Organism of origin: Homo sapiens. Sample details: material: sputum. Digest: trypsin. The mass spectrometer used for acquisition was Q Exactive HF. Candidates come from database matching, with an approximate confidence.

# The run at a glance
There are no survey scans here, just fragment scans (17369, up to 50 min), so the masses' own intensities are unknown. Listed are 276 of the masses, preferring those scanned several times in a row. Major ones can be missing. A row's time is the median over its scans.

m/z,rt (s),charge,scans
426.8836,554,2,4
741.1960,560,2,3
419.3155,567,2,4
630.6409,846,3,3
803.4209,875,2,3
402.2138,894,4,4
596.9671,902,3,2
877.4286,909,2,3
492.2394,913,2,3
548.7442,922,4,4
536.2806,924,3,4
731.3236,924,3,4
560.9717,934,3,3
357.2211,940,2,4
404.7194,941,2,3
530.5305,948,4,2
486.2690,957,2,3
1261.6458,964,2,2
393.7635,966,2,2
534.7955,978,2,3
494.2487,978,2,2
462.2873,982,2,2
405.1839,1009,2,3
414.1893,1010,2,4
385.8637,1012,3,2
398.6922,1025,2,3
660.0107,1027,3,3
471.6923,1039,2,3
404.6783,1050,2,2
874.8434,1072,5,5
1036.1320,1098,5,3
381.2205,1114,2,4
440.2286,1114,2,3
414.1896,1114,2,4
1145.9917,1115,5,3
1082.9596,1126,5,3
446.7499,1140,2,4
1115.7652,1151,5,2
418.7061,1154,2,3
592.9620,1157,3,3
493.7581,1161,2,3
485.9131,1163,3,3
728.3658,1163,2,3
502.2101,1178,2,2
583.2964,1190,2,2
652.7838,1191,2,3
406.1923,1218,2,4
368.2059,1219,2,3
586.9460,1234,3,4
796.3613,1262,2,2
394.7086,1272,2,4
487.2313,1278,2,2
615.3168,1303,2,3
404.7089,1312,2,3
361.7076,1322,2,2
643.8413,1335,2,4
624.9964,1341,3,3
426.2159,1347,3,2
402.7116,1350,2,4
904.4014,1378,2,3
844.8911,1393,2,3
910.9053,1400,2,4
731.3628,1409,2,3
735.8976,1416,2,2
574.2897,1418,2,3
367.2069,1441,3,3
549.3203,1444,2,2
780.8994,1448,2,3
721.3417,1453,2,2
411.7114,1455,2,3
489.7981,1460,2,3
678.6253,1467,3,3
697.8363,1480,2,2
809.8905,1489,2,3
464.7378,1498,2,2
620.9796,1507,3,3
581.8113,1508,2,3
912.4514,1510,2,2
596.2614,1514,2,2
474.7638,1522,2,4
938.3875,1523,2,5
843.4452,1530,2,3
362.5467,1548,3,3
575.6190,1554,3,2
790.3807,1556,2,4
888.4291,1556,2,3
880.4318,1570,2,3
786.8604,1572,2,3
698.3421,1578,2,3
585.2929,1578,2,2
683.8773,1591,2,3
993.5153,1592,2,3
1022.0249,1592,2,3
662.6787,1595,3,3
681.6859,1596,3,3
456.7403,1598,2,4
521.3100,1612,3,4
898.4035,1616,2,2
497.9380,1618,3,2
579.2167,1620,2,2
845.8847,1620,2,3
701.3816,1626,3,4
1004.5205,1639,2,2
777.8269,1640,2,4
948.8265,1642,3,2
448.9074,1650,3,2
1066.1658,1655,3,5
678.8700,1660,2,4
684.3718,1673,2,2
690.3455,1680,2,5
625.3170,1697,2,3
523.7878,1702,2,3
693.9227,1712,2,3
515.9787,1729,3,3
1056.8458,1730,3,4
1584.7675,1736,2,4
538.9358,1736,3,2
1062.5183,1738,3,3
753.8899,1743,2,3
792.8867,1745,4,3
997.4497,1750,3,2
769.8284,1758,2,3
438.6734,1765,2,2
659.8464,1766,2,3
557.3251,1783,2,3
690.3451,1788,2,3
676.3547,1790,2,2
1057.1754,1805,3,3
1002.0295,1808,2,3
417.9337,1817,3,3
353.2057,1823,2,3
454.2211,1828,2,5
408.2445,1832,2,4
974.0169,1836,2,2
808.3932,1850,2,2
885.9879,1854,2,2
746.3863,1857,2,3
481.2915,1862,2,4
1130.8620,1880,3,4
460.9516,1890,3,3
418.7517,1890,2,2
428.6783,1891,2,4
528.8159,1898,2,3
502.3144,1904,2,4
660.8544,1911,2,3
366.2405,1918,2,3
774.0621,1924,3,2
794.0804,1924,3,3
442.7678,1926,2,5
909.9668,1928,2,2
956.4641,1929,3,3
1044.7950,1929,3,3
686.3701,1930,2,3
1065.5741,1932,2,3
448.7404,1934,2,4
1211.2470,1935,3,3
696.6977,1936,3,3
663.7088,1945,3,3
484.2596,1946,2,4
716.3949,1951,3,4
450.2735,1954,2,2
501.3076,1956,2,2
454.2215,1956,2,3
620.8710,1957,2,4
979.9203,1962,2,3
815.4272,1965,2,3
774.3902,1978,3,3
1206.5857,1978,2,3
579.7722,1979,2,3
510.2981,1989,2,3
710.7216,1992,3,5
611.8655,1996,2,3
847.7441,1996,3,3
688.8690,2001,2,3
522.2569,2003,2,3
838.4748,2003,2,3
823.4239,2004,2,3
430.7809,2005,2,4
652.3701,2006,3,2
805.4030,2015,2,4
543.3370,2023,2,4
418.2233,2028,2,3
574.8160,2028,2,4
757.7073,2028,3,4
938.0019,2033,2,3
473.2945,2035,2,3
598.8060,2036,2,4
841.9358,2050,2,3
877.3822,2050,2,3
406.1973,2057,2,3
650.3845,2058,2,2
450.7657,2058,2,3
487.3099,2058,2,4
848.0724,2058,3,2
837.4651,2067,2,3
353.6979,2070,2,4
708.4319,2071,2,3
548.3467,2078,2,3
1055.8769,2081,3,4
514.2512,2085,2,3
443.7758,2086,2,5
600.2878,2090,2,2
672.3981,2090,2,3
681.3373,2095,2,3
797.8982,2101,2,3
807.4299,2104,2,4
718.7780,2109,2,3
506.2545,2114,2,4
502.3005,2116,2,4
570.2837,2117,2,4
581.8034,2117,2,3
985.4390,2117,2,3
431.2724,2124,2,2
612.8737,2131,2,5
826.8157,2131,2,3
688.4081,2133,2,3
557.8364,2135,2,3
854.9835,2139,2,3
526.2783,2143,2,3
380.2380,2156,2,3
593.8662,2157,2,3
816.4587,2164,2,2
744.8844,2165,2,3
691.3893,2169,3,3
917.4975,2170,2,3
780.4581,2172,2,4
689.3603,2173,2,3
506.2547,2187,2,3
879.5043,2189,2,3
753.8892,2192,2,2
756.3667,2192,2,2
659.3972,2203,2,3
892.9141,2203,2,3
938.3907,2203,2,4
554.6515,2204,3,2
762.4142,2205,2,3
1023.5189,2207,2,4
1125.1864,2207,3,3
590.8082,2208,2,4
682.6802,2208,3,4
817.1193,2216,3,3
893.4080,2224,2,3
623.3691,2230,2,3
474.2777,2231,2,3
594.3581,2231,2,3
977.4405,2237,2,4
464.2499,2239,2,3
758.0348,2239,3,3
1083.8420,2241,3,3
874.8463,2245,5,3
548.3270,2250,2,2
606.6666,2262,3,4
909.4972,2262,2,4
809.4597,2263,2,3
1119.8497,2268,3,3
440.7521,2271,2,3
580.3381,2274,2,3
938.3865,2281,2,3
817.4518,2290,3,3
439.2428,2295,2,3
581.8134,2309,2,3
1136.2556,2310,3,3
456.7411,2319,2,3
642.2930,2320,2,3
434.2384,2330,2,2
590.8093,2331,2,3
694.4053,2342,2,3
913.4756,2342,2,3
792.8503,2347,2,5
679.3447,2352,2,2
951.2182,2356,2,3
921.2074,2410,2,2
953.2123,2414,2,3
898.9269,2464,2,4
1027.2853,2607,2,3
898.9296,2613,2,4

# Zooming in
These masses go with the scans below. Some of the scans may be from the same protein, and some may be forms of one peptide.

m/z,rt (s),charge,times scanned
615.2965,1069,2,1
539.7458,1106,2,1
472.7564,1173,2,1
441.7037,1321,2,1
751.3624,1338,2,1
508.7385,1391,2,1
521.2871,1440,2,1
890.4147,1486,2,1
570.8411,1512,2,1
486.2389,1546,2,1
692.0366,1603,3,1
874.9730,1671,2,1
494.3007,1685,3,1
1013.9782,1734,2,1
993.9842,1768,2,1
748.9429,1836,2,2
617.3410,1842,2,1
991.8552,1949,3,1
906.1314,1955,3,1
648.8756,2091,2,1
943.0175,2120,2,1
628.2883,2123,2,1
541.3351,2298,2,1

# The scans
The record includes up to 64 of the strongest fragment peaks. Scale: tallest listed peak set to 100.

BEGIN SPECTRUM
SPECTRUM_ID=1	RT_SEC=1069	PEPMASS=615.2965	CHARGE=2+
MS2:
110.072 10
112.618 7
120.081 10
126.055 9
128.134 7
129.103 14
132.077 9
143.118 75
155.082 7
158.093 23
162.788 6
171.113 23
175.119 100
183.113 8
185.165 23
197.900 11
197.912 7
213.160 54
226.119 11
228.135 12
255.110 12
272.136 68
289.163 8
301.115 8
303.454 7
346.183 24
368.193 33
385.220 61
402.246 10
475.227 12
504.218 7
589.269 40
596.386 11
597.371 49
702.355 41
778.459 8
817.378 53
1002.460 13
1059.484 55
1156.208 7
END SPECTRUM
Best match: GIGGQDLNEGNR [confident]
Source protein: Plastin-2 (LCP1, P13796)
Ion assignments: y1 = 175.12, y2 = 289.16, y3 = 346.18, y4 = 475.23, y5 = 589.27, y6 = 702.36, y7 = 817.38, y9 = 1002.46, y10 = 1059.48, b2 = 171.11, b3 = 228.14, y1-NH3 = 158.09, y2-NH3 = 272.14, a2 = 143.12, int GQD = 301.12

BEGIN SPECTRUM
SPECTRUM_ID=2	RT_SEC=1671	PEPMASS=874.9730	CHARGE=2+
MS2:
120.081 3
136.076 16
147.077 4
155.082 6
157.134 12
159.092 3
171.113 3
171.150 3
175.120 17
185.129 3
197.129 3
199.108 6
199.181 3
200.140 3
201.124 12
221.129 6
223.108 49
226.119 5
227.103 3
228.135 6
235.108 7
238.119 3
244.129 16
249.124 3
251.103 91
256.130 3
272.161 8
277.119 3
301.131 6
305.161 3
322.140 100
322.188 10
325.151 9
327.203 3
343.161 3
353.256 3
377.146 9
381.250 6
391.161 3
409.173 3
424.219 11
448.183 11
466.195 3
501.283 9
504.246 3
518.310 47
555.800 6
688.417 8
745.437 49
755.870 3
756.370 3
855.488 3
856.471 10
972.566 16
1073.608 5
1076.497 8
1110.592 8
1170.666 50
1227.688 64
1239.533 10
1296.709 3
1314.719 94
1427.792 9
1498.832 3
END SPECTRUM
Best match: SYAISGPTVQGGLPVFR [confident]
Source protein: Phospholipase B-like 1 (PLBD1, Q6P4A8)
Ion assignments: y1 = 175.12, y2 = 322.19, y4 = 518.31, y6 = 688.42, y7 = 745.44, y9 = 972.57, y10 = 1073.61, y11 = 1170.67, y12 = 1227.69, y13 = 1314.72, y14 = 1427.79, y15 = 1498.83, b2 = 251.10, b3 = 322.14, y2-NH3 = 305.16, y4-NH3 = 501.28, y8-NH3 = 856.47, y13-H2O = 1296.71, b5-H2O = 504.25, a2 = 223.11, int GP = 155.08, int AI-CO = 157.13, int GL = 171.11, int AI = 185.13, int PV = 197.13, int PT = 199.11, int VQ-CO = 200.14, int IS = 201.12, int VQ = 228.14, int YA = 235.11, int GPT-H2O = 238.12, int GPT = 256.13, int AIS = 272.16, int SGPT = 343.16, F immonium = 120.08, Y immonium = 136.08

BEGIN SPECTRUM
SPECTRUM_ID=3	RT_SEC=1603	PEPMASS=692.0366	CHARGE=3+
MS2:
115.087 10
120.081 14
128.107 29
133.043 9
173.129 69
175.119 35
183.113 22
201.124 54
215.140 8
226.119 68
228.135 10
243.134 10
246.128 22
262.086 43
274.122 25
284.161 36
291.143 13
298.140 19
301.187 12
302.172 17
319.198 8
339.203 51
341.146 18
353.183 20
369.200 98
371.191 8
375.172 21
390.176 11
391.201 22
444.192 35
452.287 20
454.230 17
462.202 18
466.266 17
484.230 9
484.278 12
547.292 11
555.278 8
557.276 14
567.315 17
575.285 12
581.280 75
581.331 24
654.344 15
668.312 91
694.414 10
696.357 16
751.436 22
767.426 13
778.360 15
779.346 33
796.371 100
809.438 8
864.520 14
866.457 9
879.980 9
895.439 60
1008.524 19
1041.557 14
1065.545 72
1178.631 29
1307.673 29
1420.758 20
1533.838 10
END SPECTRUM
Best match: VTDPQLLELGLVQSPDGHR [confident]
Source protein: BPI fold-containing family A member 1 (BPIFA1, Q9NP55)
Ion assignments: y1 = 175.12, y3 = 369.20, y4 = 484.23, y5 = 581.28, y5 2+ = 291.14, y6 = 668.31, y7 = 796.37, y8 = 895.44, y9 = 1008.52, y10 = 1065.55, y11 = 1178.63, y12 = 1307.67, y13 = 1420.76, y14 = 1533.84, y16 2+ = 879.98, b2 = 201.12, b6 = 654.34, b7 = 767.43, y7-H2O = 778.36, y7-NH3 = 779.35, y7-NH3 2+ = 390.18, b2-H2O = 183.11, b3-H2O = 298.14, a2 = 173.13, int LE-CO = 215.14, int PQ = 226.12, int VQ = 228.14, int LE = 243.13, int PQL = 339.20, int DPQ = 341.15, int PQLL = 452.29, int DPQL = 454.23, int QLLE = 484.28, int PQLLE = 581.33, int PQLLEL = 694.41

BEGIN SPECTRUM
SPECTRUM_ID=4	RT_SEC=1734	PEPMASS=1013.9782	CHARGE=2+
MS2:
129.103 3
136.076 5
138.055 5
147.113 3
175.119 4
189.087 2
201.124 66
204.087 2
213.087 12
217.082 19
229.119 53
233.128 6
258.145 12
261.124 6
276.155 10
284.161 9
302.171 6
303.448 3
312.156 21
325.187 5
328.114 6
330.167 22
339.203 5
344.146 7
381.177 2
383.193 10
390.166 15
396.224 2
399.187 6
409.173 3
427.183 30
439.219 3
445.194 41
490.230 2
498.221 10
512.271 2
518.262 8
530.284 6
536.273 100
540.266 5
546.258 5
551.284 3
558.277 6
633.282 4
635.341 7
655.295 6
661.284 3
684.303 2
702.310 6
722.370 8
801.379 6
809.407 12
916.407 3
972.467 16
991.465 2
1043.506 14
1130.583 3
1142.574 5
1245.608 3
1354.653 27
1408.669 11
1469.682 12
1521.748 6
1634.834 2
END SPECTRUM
Best match: DLTDIDPDVAYSSVPYEK [confident]
Source protein: Leukotriene A-4 hydrolase (LTA4H, P09960)
Ion assignments: y1 = 147.11, y2 = 276.16, y3 = 439.22, y4 = 536.27, y5 = 635.34, y6 = 722.37, y7 = 809.41, y8 = 972.47, y9 = 1043.51, y10 = 1142.57, y12 = 1354.65, y13 = 1469.68, b2 = 229.12, b3 = 330.17, b4 = 445.19, b5 = 558.28, y1-H2O = 129.10, y2-H2O = 258.15, y4-H2O = 518.26, b3-H2O = 312.16, b4-H2O = 427.18, b5-H2O = 540.27, b6-H2O = 655.30, a2 = 201.12, a3 = 302.17, a5 = 530.28, int TD-CO = 189.09, int DP = 213.09, int TD = 217.08, int PY-CO = 233.13, int PY = 261.12, int SVP = 284.16, int DPD = 328.11, int DID = 344.15, int PDVA = 383.19, int PYE = 390.17, int AYSS = 409.17, int PDVAY = 546.26, Y immonium = 136.08

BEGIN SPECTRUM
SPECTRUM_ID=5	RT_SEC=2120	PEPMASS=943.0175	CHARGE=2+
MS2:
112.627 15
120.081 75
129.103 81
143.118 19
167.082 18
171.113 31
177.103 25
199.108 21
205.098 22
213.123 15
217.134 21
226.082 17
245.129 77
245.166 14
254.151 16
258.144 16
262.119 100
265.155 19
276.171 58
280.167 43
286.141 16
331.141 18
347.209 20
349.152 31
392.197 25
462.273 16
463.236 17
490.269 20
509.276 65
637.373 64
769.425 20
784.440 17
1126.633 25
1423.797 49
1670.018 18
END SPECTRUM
Best match: GFGLSPTVGLTAFKPFFV [probable]
Source protein: Alpha-2-macroglobulin-like protein 1 (A2ML1, A8K2U0)
Ion assignments: y2 = 265.16, y4 = 509.28, y5 = 637.37, y6 = 784.44, y10 = 1126.63, y13 = 1423.80, b2 = 205.10, b3 = 262.12, a2 = 177.10, int GL-CO = 143.12, int GL = 171.11, int PT = 199.11, int PF-CO = 217.13, int PF = 245.13, int GLS = 258.14, int FK = 276.17, int SPT = 286.14, int AFK = 347.21, int PFF = 392.20, F immonium = 120.08

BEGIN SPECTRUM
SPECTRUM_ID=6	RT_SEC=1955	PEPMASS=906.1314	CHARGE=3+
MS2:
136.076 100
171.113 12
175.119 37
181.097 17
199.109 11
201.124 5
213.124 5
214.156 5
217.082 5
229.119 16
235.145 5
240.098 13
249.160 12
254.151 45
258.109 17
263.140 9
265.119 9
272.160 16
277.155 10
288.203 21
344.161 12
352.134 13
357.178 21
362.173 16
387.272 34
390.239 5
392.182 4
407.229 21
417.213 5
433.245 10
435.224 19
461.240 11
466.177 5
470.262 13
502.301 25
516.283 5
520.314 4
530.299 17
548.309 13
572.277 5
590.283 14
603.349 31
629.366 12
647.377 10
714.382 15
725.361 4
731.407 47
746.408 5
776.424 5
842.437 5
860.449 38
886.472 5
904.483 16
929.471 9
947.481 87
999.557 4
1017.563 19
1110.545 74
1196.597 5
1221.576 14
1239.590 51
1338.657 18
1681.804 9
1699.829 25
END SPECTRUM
Best match: GTLYIVEQIPTYVEYSEQTDVLR [confident]
Source protein: Phospholipase B-like 1 (PLBD1, Q6P4A8)
Ion assignments: y1 = 175.12, y2 = 288.20, y3 = 387.27, y4 = 502.30, y5 = 603.35, y6 = 731.41, y7 = 860.45, y8 = 947.48, y9 = 1110.55, y10 = 1239.59, y11 = 1338.66, y14 = 1699.83, b3 = 272.16, b4 = 435.22, b5 = 548.31, b6 = 647.38, b7 = 776.42, b8 = 904.48, b9 = 1017.56, y6-NH3 = 714.38, y7-H2O = 842.44, y8-H2O = 929.47, y10-H2O = 1221.58, y14-H2O = 1681.80, b3-H2O = 254.15, b4-H2O = 417.21, b5-H2O = 530.30, b6-H2O = 629.37, b8-H2O = 886.47, b9-H2O = 999.56, a4 = 407.23, a5 = 520.31, int PT-CO = 171.11, int PT-H2O = 181.10, int PT = 199.11, int VE-CO = 201.12, int SE = 217.08, int VE = 229.12, int YV-CO = 235.15, int EQ-H2O = 240.10, int LY-CO = 249.16, int EQ = 258.11, int YV = 263.14, int TY = 265.12, int LY = 277.16, int PTY-H2O = 344.16, int VEQ = 357.18, int PTY = 362.17, int LYI = 390.24, int YVE = 392.18, int PTYV = 461.24, int IVEQ = 470.26, int PTYVE = 590.28, Y immonium = 136.08

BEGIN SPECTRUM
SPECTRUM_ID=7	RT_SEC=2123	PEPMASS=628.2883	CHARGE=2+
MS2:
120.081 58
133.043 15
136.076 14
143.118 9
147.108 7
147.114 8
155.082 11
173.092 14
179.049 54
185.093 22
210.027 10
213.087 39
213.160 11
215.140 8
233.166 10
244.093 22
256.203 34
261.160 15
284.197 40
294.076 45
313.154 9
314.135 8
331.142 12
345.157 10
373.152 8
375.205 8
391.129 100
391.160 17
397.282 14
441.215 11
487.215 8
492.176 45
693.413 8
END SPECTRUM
Best match: ENFLFLTPDC(+57.02) [confident]
Source protein: Kininogen-1 (KNG1, P01042)
Ion assignments: y1 = 179.05, y2 = 294.08, y3 = 391.13, y4 = 492.18, b2 = 244.09, b3 = 391.16, b3-H2O = 373.15, b4-NH3 = 487.22, int PD-CO = 185.09, int PD = 213.09, int LT = 215.14, int FL-CO = 233.17, int FL = 261.16, int TPD = 314.14, int NFL = 375.21, F immonium = 120.08, C(cam) immonium = 133.04

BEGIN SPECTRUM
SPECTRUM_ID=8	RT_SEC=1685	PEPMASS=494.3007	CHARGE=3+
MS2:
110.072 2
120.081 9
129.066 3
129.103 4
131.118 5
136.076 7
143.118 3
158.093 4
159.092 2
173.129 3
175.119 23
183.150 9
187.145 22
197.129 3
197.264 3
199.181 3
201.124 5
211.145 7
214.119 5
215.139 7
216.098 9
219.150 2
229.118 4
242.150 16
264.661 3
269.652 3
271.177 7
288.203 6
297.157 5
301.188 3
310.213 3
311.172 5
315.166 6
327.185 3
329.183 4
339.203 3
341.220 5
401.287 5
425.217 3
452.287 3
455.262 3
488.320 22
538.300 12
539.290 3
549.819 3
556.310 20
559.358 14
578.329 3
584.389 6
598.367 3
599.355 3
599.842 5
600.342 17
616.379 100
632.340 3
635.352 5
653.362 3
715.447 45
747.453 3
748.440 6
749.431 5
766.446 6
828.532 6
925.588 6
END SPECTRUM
Best match: LQVNTPLVGASLLR [confident]
Source protein: BPI fold-containing family A member 1 (BPIFA1, Q9NP55)
Ion assignments: y1 = 175.12, y2 = 288.20, y3 = 401.29, y4 = 488.32, y5 = 559.36, y6 = 616.38, y7 = 715.45, y8 = 828.53, y9 = 925.59, b2 = 242.15, b3 = 341.22, b4 = 455.26, b5 = 556.31, b6 = 653.36, b7 = 766.45, y1-NH3 = 158.09, y2-NH3 = 271.18, y6-H2O = 598.37, y6-NH3 = 599.36, b5-H2O = 538.30, b6-H2O = 635.35, b7-H2O = 748.44, int GA = 129.07, int SL-CO = 173.13, int PL-CO = 183.15, int SL = 201.12, int PL = 211.15, int VN = 214.12, int NT = 216.10, int VNT-H2O = 297.16, int PLV = 310.21, int VNT = 315.17, int GASL = 329.18

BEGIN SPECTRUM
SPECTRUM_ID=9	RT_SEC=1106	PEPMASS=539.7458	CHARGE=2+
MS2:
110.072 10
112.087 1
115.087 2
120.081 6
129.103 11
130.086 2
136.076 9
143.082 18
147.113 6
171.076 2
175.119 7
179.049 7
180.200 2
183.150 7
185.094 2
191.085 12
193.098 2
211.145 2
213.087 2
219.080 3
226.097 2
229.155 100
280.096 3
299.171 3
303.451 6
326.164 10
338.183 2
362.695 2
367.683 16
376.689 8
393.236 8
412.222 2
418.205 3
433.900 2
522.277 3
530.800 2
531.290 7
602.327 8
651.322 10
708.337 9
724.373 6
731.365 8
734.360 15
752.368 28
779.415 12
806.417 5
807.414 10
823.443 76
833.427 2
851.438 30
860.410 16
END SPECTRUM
Best match: SMEEAINER [probable]
Source protein: Resistin (RETN, Q9HD89)
Ion assignments: y1 = 175.12, y3 = 418.21, y4 = 531.29, y5 = 602.33, y6 = 731.37, y7 = 860.41, b2 = 219.08, a2 = 191.09, R-NH3 immonium = 112.09

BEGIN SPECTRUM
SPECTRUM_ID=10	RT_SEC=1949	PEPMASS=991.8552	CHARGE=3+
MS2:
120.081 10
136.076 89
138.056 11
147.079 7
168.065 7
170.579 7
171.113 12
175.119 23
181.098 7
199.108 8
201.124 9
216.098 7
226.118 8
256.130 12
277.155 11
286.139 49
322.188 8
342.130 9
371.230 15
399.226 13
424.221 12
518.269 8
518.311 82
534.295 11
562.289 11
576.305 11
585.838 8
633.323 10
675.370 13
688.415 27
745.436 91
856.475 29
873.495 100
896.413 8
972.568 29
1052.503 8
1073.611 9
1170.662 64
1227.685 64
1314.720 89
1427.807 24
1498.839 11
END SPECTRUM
Against scan 2, this peptide measures about 1224.61 Da heavier. Shared peaks include scan 2's y7, y9, y10, y11, y12, y13, y14 and y15.
Best match: VADIYLASQYTSYAISGPTVQGGLPVFR [confident]
Source protein: Phospholipase B-like 1 (PLBD1, Q6P4A8)
Ion assignments: y1 = 175.12, y2 = 322.19, y4 = 518.31, y6 = 688.42, y7 = 745.44, y8 = 873.50, y9 = 972.57, y10 = 1073.61, y11 = 1170.66, y11 2+ = 585.84, y12 = 1227.69, y13 = 1314.72, y14 = 1427.81, y15 = 1498.84, b2 = 171.11, b3 = 286.14, b4 = 399.23, b5 = 562.29, b6 = 675.37, y8-NH3 = 856.48, a4 = 371.23, a5 = 534.30, int PT-H2O = 181.10, int PT = 199.11, int IS = 201.12, int SQ = 216.10, int GPT = 256.13, int IY = 277.16, F immonium = 120.08, Y immonium = 136.08

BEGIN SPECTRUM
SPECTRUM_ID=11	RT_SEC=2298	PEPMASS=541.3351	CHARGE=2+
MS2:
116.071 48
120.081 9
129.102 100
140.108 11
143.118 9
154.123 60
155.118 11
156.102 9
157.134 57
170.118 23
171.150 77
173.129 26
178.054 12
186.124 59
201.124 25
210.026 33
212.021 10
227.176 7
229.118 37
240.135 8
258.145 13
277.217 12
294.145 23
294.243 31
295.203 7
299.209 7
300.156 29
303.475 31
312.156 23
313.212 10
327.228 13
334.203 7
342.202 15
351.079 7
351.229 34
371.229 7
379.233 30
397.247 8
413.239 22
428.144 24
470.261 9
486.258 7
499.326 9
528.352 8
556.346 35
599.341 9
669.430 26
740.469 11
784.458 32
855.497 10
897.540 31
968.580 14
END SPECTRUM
Best match: LADLLGKIQ(-17.03)K [likely]
Source protein: Cytoplasmic dynein 1 heavy chain 1 (DYNC1H1, Q14204), if the peptide is right
Ion assignments: y2 = 258.15, y3 = 371.23, y4 = 499.33, y5 = 556.35, y6 = 669.43, y8 = 897.54, y9 = 968.58, b3 = 300.16, b4 = 413.24, y1-H2O = 129.10, y2-H2O = 240.14, a2 = 157.13, int LGK = 299.21, int DLL = 342.20

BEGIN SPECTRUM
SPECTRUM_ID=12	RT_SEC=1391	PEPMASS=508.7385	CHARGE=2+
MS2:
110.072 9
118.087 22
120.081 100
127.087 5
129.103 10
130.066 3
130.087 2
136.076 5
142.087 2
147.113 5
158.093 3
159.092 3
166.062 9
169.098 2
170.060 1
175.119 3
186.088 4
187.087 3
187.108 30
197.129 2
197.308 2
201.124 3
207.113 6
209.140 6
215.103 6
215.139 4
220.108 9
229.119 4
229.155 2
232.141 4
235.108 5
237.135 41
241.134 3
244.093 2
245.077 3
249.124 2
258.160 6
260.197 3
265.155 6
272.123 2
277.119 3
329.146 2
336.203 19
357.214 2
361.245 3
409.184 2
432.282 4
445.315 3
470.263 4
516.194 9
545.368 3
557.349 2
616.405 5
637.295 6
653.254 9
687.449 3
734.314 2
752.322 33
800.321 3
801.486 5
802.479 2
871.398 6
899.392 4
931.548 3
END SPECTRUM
Best match: VHVGDEDFV [confident]
Source protein: Cystatin-B (CSTB, P04080)
Ion assignments: y1 = 118.09, y2 = 265.16, b2 = 237.14, b3 = 336.20, b6 = 637.30, b7 = 752.32, b8 = 899.39, b7-H2O = 734.31, a2 = 209.14, a8 = 871.40, int DE = 245.08, int VGD = 272.12, int HVGD = 409.18, H immonium = 110.07, F immonium = 120.08

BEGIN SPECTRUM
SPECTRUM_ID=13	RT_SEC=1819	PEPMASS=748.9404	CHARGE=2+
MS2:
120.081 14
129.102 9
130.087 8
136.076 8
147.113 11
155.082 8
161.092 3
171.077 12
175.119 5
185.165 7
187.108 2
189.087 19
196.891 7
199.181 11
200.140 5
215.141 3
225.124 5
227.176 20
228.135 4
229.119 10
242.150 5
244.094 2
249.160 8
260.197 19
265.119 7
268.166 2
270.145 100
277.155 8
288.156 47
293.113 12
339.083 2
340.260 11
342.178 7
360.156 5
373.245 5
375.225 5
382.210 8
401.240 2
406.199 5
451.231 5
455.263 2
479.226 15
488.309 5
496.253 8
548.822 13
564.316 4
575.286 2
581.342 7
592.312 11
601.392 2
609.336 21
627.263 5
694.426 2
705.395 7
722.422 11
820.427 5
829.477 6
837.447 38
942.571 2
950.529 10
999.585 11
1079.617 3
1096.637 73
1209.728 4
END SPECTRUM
Best match: TSVIPGLNNIIDIK [confident]
Source protein: BPI fold-containing family A member 1 (BPIFA1, Q9NP55)
Ion assignments: y1 = 147.11, y2 = 260.20, y3 = 375.23, y4 = 488.31, y5 = 601.39, y7 = 829.48, y8 = 942.57, y9 = 999.59, y10 = 1096.64, y10 2+ = 548.82, y11 = 1209.73, b2 = 189.09, b3 = 288.16, b4 = 401.24, y1-H2O = 129.10, y1-NH3 = 130.09, y10-NH3 = 1079.62, b2-H2O = 171.08, b3-H2O = 270.15, a2 = 161.09, a4 = 373.25, int PG = 155.08, int SV = 187.11, int II-CO = 199.18, int LN-CO = 200.14, int II = 227.18, int LN = 228.14, int ID = 229.12, int IPG = 268.17, int LNN = 342.18, int PGLN = 382.21, int LNNI = 455.26, int PGLNN = 496.25, int PGLNNI = 609.34

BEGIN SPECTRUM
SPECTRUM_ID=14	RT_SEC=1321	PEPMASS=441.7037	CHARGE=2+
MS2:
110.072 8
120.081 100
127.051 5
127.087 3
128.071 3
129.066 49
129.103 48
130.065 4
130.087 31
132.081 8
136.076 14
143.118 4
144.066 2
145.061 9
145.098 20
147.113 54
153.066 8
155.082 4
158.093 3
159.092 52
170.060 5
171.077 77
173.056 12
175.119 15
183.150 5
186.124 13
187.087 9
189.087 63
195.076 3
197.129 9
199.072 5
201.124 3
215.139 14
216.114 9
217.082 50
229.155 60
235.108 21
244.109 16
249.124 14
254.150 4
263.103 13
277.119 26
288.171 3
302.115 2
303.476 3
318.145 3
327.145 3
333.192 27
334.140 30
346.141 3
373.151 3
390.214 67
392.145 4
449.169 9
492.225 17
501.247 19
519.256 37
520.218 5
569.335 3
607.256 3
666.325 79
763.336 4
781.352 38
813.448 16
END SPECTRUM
Best match: TDFEGWK [confident]
Source protein: Galectin-3-binding protein (LGALS3BP, Q08380)
Ion assignments: y1 = 147.11, y2 = 333.19, y3 = 390.21, y4 = 519.26, y5 = 666.33, y6 = 781.35, b2 = 217.08, y1-H2O = 129.10, y1-NH3 = 130.09, y4-H2O = 501.25, y6-H2O = 763.34, b2-H2O = 199.07, b3-H2O = 346.14, a2 = 189.09, int GW-CO = 216.11, int DF-CO = 235.11, int GW = 244.11, int FE-CO = 249.12, int DF = 263.10, int FE = 277.12, int FEG = 334.14, int EGW = 373.15, int DFE = 392.15, int DFEG = 449.17, int FEGW = 520.22, F immonium = 120.08, W immonium = 159.09

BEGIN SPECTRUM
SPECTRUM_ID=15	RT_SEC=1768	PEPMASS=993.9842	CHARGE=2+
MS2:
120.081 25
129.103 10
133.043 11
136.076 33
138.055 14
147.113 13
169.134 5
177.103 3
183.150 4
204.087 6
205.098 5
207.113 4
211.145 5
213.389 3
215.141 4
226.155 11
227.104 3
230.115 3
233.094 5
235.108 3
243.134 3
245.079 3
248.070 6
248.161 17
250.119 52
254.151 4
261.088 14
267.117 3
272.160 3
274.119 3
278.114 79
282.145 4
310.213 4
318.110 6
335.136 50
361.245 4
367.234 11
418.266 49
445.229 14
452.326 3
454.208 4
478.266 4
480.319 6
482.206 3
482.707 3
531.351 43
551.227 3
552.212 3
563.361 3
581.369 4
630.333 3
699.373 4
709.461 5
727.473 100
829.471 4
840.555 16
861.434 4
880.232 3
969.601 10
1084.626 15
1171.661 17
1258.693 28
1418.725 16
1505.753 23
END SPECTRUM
Best match: NYGFSC(+57.02)SSDELPVLGLTK [probable]
Source protein: Galectin-3-binding protein (LGALS3BP, Q08380)
Ion assignments: y1 = 147.11, y2 = 248.16, y3 = 361.25, y4 = 418.27, y5 = 531.35, y7 = 727.47, y8 = 840.56, y9 = 969.60, y10 = 1084.63, y11 = 1171.66, y12 = 1258.69, y13 = 1418.73, y14 = 1505.75, b2 = 278.11, b3 = 335.14, b4 = 482.21, y1-H2O = 129.10, y7-H2O = 709.46, b2-NH3 = 261.09, b3-NH3 = 318.11, b5-H2O = 551.23, b5-NH3 = 552.21, a2 = 250.12, a4 = 454.21, int GF-CO = 177.10, int LP-CO = 183.15, int GF = 205.10, int FS-CO = 207.11, int LP = 211.15, int LT = 215.14, int FS = 235.11, int EL = 243.13, int DE = 245.08, int SC(+57.02) = 248.07, int GLT-H2O = 254.15, int GLT = 272.16, int LPV = 310.21, int PVLG = 367.23, int PVLGL = 480.32, int PVLGLT = 581.37, F immonium = 120.08, C(cam) immonium = 133.04, Y immonium = 136.08

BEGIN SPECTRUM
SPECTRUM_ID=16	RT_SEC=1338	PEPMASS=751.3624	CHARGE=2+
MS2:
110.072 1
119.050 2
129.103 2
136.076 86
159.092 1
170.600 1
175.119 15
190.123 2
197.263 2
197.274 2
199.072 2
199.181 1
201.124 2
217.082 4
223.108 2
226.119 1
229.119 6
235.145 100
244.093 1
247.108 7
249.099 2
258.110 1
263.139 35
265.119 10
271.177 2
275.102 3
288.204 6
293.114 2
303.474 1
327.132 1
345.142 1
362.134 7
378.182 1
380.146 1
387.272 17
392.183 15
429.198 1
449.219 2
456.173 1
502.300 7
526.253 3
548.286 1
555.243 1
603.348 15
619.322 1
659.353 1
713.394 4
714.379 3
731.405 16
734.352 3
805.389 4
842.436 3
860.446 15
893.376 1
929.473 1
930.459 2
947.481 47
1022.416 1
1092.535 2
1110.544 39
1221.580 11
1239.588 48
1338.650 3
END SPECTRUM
Relative to scan 6, the neutral mass is about 1214.66 Da lighter. The peaks in common include scan 6's y4, y5, y6, y7, y8, y9, y10 and y11.
Best match: YVEYSEQTDVLR [confident]
Source protein: Phospholipase B-like 1 (PLBD1, Q6P4A8)
Ion assignments: y1 = 175.12, y2 = 288.20, y3 = 387.27, y4 = 502.30, y5 = 603.35, y6 = 731.41, y7 = 860.45, y8 = 947.48, y9 = 1110.54, y10 = 1239.59, y11 = 1338.65, b2 = 263.14, b3 = 392.18, b4 = 555.24, y2-NH3 = 271.18, y6-H2O = 713.39, y6-NH3 = 714.38, y7-H2O = 842.44, y8-H2O = 929.47, y8-NH3 = 930.46, y9-H2O = 1092.54, y10-H2O = 1221.58, a2 = 235.15, int SE-H2O = 199.07, int VE-CO = 201.12, int SE = 217.08, int VE = 229.12, int EQ = 258.11, int EY-CO = 265.12, int EY-H2O = 275.10, int EY = 293.11, int SEQ-H2O = 327.13, int SEQ = 345.14, int EYS-H2O = 362.13, int EYS = 380.15, Y immonium = 136.08

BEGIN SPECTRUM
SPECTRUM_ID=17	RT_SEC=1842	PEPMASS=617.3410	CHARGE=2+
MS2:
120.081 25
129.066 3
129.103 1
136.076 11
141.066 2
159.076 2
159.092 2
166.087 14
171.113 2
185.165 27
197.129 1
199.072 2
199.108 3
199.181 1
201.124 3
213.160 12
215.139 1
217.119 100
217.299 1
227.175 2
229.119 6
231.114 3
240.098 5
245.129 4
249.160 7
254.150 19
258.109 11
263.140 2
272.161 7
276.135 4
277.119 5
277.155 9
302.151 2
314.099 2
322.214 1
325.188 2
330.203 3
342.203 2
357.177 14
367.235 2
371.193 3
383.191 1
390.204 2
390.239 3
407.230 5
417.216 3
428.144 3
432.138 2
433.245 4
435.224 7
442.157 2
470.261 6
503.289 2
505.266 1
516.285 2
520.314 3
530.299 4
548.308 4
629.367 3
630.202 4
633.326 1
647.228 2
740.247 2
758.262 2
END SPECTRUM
Relative to scan 6, the neutral mass is about 1482.70 Da lighter. Shared peaks include that scan's b3, b4 and b5. Moved by the same mass: that scan's y14 to 217.12 (y2 here).
Best match: GTLYIVEQIPT [confident]
Source protein: Phospholipase B-like 1 (PLBD1, Q6P4A8)
Ion assignments: y2 = 217.12, y3 = 330.20, b2 = 159.08, b3 = 272.16, b4 = 435.22, b5 = 548.31, y2-H2O = 199.11, b2-H2O = 141.07, b3-H2O = 254.15, b4-H2O = 417.22, b5-H2O = 530.30, b6-H2O = 629.37, a4 = 407.23, a5 = 520.31, int IV-CO = 185.17, int TL-H2O = 197.13, int VE-CO = 201.12, int IV = 213.16, int TL = 215.14, int VE = 229.12, int EQ-H2O = 240.10, int LY-CO = 249.16, int EQ = 258.11, int LY = 277.16, int IVE = 342.20, int VEQ = 357.18, int EQI = 371.19, int LYI = 390.24, int IVEQ = 470.26, int YIVE = 505.27, Y immonium = 136.08

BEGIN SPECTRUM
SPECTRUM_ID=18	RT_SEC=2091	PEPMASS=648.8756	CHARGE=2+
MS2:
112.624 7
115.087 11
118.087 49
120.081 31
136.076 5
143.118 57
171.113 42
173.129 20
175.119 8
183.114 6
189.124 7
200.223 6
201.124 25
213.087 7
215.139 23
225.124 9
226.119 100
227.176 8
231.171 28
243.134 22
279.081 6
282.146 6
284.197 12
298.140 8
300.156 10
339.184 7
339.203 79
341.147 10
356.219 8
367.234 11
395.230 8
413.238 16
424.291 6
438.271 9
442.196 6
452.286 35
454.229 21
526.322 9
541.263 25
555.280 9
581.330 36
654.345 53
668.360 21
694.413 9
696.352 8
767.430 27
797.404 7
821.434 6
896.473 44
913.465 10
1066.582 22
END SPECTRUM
Relative to scan 3, this peptide measures about 777.35 Da lighter. Recurring here: that scan's b2, b6 and b7. Shifted by that mass: that scan's y8 to 118.09 (y1 here), y9 to 231.17 (y2 here).
Best match: VTDPQLLELGLV [confident]
Source protein: BPI fold-containing family A member 1 (BPIFA1, Q9NP55)
Ion assignments: y1 = 118.09, y2 = 231.17, b2 = 201.12, b5 = 541.26, b6 = 654.35, b7 = 767.43, b8 = 896.47, b10 = 1066.58, b2-H2O = 183.11, b3-H2O = 298.14, a2 = 173.13, int ELG-H2O = 282.15, int LGL = 284.20, int ELG = 300.16, int PQL = 339.20, int DPQ = 341.15, int LLE = 356.22, int LELG = 413.24, int TDPQ = 442.20, int PQLL = 452.29, int DPQL = 454.23, int PQLLE = 581.33, int PQLLEL = 694.41

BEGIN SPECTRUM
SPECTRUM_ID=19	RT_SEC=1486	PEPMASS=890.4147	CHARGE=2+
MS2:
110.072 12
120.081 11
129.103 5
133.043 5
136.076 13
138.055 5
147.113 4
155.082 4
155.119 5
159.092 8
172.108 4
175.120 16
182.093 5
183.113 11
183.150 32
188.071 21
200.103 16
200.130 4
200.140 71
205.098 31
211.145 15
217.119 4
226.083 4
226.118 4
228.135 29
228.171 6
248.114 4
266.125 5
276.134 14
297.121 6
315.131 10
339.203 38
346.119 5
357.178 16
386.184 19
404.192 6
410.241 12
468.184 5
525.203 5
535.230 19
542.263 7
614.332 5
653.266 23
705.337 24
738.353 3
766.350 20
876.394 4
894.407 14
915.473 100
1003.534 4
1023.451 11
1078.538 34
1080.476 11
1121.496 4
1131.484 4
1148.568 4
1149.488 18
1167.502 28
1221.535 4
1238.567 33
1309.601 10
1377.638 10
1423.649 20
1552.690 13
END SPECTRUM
Best match: NIENAC(+57.02)YPLGIC(+57.02)AER [confident]
Source protein: Cytidine deaminase (CDA, P32320)
Ion assignments: y1 = 175.12, y4 = 535.23, y6 = 705.34, y8 = 915.47, y9 = 1078.54, y10 = 1238.57, y11 = 1309.60, y12 = 1423.65, y13 = 1552.69, b2 = 228.14, b3 = 357.18, b5 = 542.26, y10-NH3 = 1221.54, a2 = 200.14, int PL-CO = 183.15, int PL = 211.15, int ENA-H2O = 297.12, int ENA = 315.13, int NAC(+57.02) = 346.12, C(cam) immonium = 133.04, Y immonium = 136.08

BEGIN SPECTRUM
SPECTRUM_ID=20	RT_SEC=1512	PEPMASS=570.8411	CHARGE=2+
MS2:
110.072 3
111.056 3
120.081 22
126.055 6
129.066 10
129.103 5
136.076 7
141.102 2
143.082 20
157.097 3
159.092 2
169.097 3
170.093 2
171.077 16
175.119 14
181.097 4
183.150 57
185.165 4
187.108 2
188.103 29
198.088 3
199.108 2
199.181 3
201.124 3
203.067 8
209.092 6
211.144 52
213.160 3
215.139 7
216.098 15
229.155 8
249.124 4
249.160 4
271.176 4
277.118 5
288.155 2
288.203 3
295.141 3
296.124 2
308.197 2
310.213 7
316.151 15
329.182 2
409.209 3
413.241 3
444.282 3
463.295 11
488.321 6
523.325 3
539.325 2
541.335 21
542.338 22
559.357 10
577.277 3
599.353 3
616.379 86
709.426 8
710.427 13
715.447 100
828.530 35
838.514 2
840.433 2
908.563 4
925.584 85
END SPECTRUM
Compared with scan 8, this peptide measures about 340.21 Da lighter. Recurring here: that scan's y1, y2, y4, y5, y6, y7, y8 and y9. Shifted by that mass: scan 8's b5 to 216.10 (b2 here).
Best match: NTPLVGASLLR [confident]
Source protein: BPI fold-containing family A member 1 (BPIFA1, Q9NP55)
Ion assignments: y1 = 175.12, y2 = 288.20, y4 = 488.32, y5 = 559.36, y6 = 616.38, y7 = 715.45, y8 = 828.53, y9 = 925.58, y9 2+ = 463.30, b2 = 216.10, y2-NH3 = 271.18, y6-NH3 = 599.35, y9-NH3 = 908.56, b2-H2O = 198.09, b3-H2O = 295.14, b3-NH3 = 296.12, b4-NH3 = 409.21, a2 = 188.10, int GA = 129.07, int VG-CO = 129.10, int VG = 157.10, int TP-H2O = 181.10, int PL-CO = 183.15, int LV-CO = 185.17, int TP = 199.11, int SL = 201.12, int PL = 211.14, int LV = 213.16, int PLV = 310.21, int GASL = 329.18

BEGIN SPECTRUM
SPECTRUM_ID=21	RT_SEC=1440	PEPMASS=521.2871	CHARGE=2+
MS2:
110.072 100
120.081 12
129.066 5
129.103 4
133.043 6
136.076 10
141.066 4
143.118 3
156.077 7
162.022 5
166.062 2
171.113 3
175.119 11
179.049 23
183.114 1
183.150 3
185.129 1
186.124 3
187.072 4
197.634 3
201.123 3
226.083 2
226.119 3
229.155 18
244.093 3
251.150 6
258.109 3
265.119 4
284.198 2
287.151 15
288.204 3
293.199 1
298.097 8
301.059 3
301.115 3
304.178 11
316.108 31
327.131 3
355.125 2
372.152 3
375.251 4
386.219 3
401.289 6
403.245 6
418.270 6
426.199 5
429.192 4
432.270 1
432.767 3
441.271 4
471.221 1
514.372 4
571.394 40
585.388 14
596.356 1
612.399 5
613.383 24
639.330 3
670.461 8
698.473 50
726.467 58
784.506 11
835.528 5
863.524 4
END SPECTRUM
Best match: FRVPLLHC(+57.02) [confident]
Source protein: Eosinophil cationic protein (RNASE3, P12724)
Ion assignments: y1 = 179.05, y2 = 316.11, y3 = 429.19, y5 = 639.33, b2 = 304.18, b3 = 403.25, b5 = 613.38, b6 = 726.47, b7 = 863.52, b7 2+ = 432.27, y2-H2O = 298.10, b2-NH3 = 287.15, b3-NH3 = 386.22, b5-NH3 = 596.36, a3 = 375.25, a5 = 585.39, a6 = 698.47, a7 = 835.53, int LH = 251.15, H immonium = 110.07, F immonium = 120.08, C(cam) immonium = 133.04

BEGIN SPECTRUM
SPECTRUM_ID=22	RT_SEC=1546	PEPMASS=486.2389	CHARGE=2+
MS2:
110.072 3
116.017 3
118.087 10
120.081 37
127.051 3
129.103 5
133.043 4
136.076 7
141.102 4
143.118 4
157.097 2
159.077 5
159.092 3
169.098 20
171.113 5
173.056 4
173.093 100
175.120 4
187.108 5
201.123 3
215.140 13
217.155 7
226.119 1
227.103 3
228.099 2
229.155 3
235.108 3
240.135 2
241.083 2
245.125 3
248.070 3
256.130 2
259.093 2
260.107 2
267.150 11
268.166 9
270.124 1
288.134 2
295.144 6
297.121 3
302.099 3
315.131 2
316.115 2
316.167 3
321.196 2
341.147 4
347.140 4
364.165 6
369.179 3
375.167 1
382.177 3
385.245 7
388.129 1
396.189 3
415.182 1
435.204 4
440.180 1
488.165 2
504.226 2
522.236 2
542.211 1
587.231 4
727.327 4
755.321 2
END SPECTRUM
Best match: GDEEGVPAVV [likely]
Source protein: Plastin-2 (LCP1, P13796), if the peptide is right
Ion assignments: y1 = 118.09, y2 = 217.16, y4 = 385.25, b2 = 173.06, b3 = 302.10, b5 = 488.17, b6 = 587.23, b8 = 755.32, a8 = 727.33

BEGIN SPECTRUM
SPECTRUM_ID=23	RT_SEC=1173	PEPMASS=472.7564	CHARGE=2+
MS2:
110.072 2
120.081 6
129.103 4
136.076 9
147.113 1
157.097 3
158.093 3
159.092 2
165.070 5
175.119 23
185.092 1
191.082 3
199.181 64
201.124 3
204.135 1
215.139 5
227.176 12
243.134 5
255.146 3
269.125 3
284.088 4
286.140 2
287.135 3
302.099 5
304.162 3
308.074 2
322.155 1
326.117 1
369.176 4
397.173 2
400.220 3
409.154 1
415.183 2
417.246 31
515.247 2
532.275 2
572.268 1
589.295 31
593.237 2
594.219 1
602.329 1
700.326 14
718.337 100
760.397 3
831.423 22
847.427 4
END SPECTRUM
Best match: IIEGDLER [confident]
Source protein: Isoform 2 of Tropomyosin alpha-3 chain (TPM3, P06753-2) (or a close relative)
Ion assignments: y1 = 175.12, y2 = 304.16, y3 = 417.25, y4 = 532.28, y5 = 589.30, y6 = 718.34, y7 = 831.42, b2 = 227.18, y1-NH3 = 158.09, y2-NH3 = 287.14, y3-NH3 = 400.22, y4-NH3 = 515.25, y5-NH3 = 572.27, y6-H2O = 700.33, a2 = 199.18, int IE-CO = 215.14, int IE = 243.13, int EGD-H2O = 284.09, int GDL = 286.14, int EGD = 302.10, int IEGD = 415.18

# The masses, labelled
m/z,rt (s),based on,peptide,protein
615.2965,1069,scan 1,GIGGQDLNEGNR,LCP1
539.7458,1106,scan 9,SMEEAINER,RETN
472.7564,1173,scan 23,IIEGDLER,TPM3 (or a close relative)
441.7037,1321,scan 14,TDFEGWK,LGALS3BP
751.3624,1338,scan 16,YVEYSEQTDVLR,PLBD1
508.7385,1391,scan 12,VHVGDEDFV,CSTB
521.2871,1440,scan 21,FRVPLLHC(+57.02),RNASE3
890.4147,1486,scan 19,NIENAC(+57.02)YPLGIC(+57.02)AER,CDA
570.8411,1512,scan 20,NTPLVGASLLR,BPIFA1
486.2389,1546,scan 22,GDEEGVPAVV (uncertain),"LCP1, if the peptide is right"
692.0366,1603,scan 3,VTDPQLLELGLVQSPDGHR,BPIFA1
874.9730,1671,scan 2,SYAISGPTVQGGLPVFR,PLBD1
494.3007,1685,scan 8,LQVNTPLVGASLLR,BPIFA1
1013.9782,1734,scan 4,DLTDIDPDVAYSSVPYEK,LTA4H
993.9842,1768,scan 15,NYGFSC(+57.02)SSDELPVLGLTK,LGALS3BP
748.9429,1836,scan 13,TSVIPGLNNIIDIK,BPIFA1
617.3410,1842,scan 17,GTLYIVEQIPT,PLBD1
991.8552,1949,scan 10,VADIYLASQYTSYAISGPTVQGGLPVFR,PLBD1
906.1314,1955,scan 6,GTLYIVEQIPTYVEYSEQTDVLR,PLBD1
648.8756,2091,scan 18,VTDPQLLELGLV,BPIFA1
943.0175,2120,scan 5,GFGLSPTVGLTAFKPFFV,A2ML1
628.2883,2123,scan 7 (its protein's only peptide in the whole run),ENFLFLTPDC(+57.02),KNG1 (rests on one peptide)
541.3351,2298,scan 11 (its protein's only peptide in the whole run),LADLLGKIQ(-17.03)K (uncertain),"DYNC1H1, if the peptide is right (rests on one peptide)"

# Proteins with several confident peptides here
- Scans 2, 6, 10, 16 and 17: 5 peptides of Phospholipase B-like 1 (PLBD1, Q6P4A8). These scans cover residues 372-394 and 494-521 of its 553 residues.
- Scans 3, 8, 13, 18 and 20: 5 peptides of BPI fold-containing family A member 1 (BPIFA1, Q9NP55). These scans cover residues 96-128 and 139-152 of its 256 residues.
- Scans 14 and 15: 2 peptides of Galectin-3-binding protein (LGALS3BP, Q08380). These scans cover residues 491-508 and 535-541 of its 585 residues.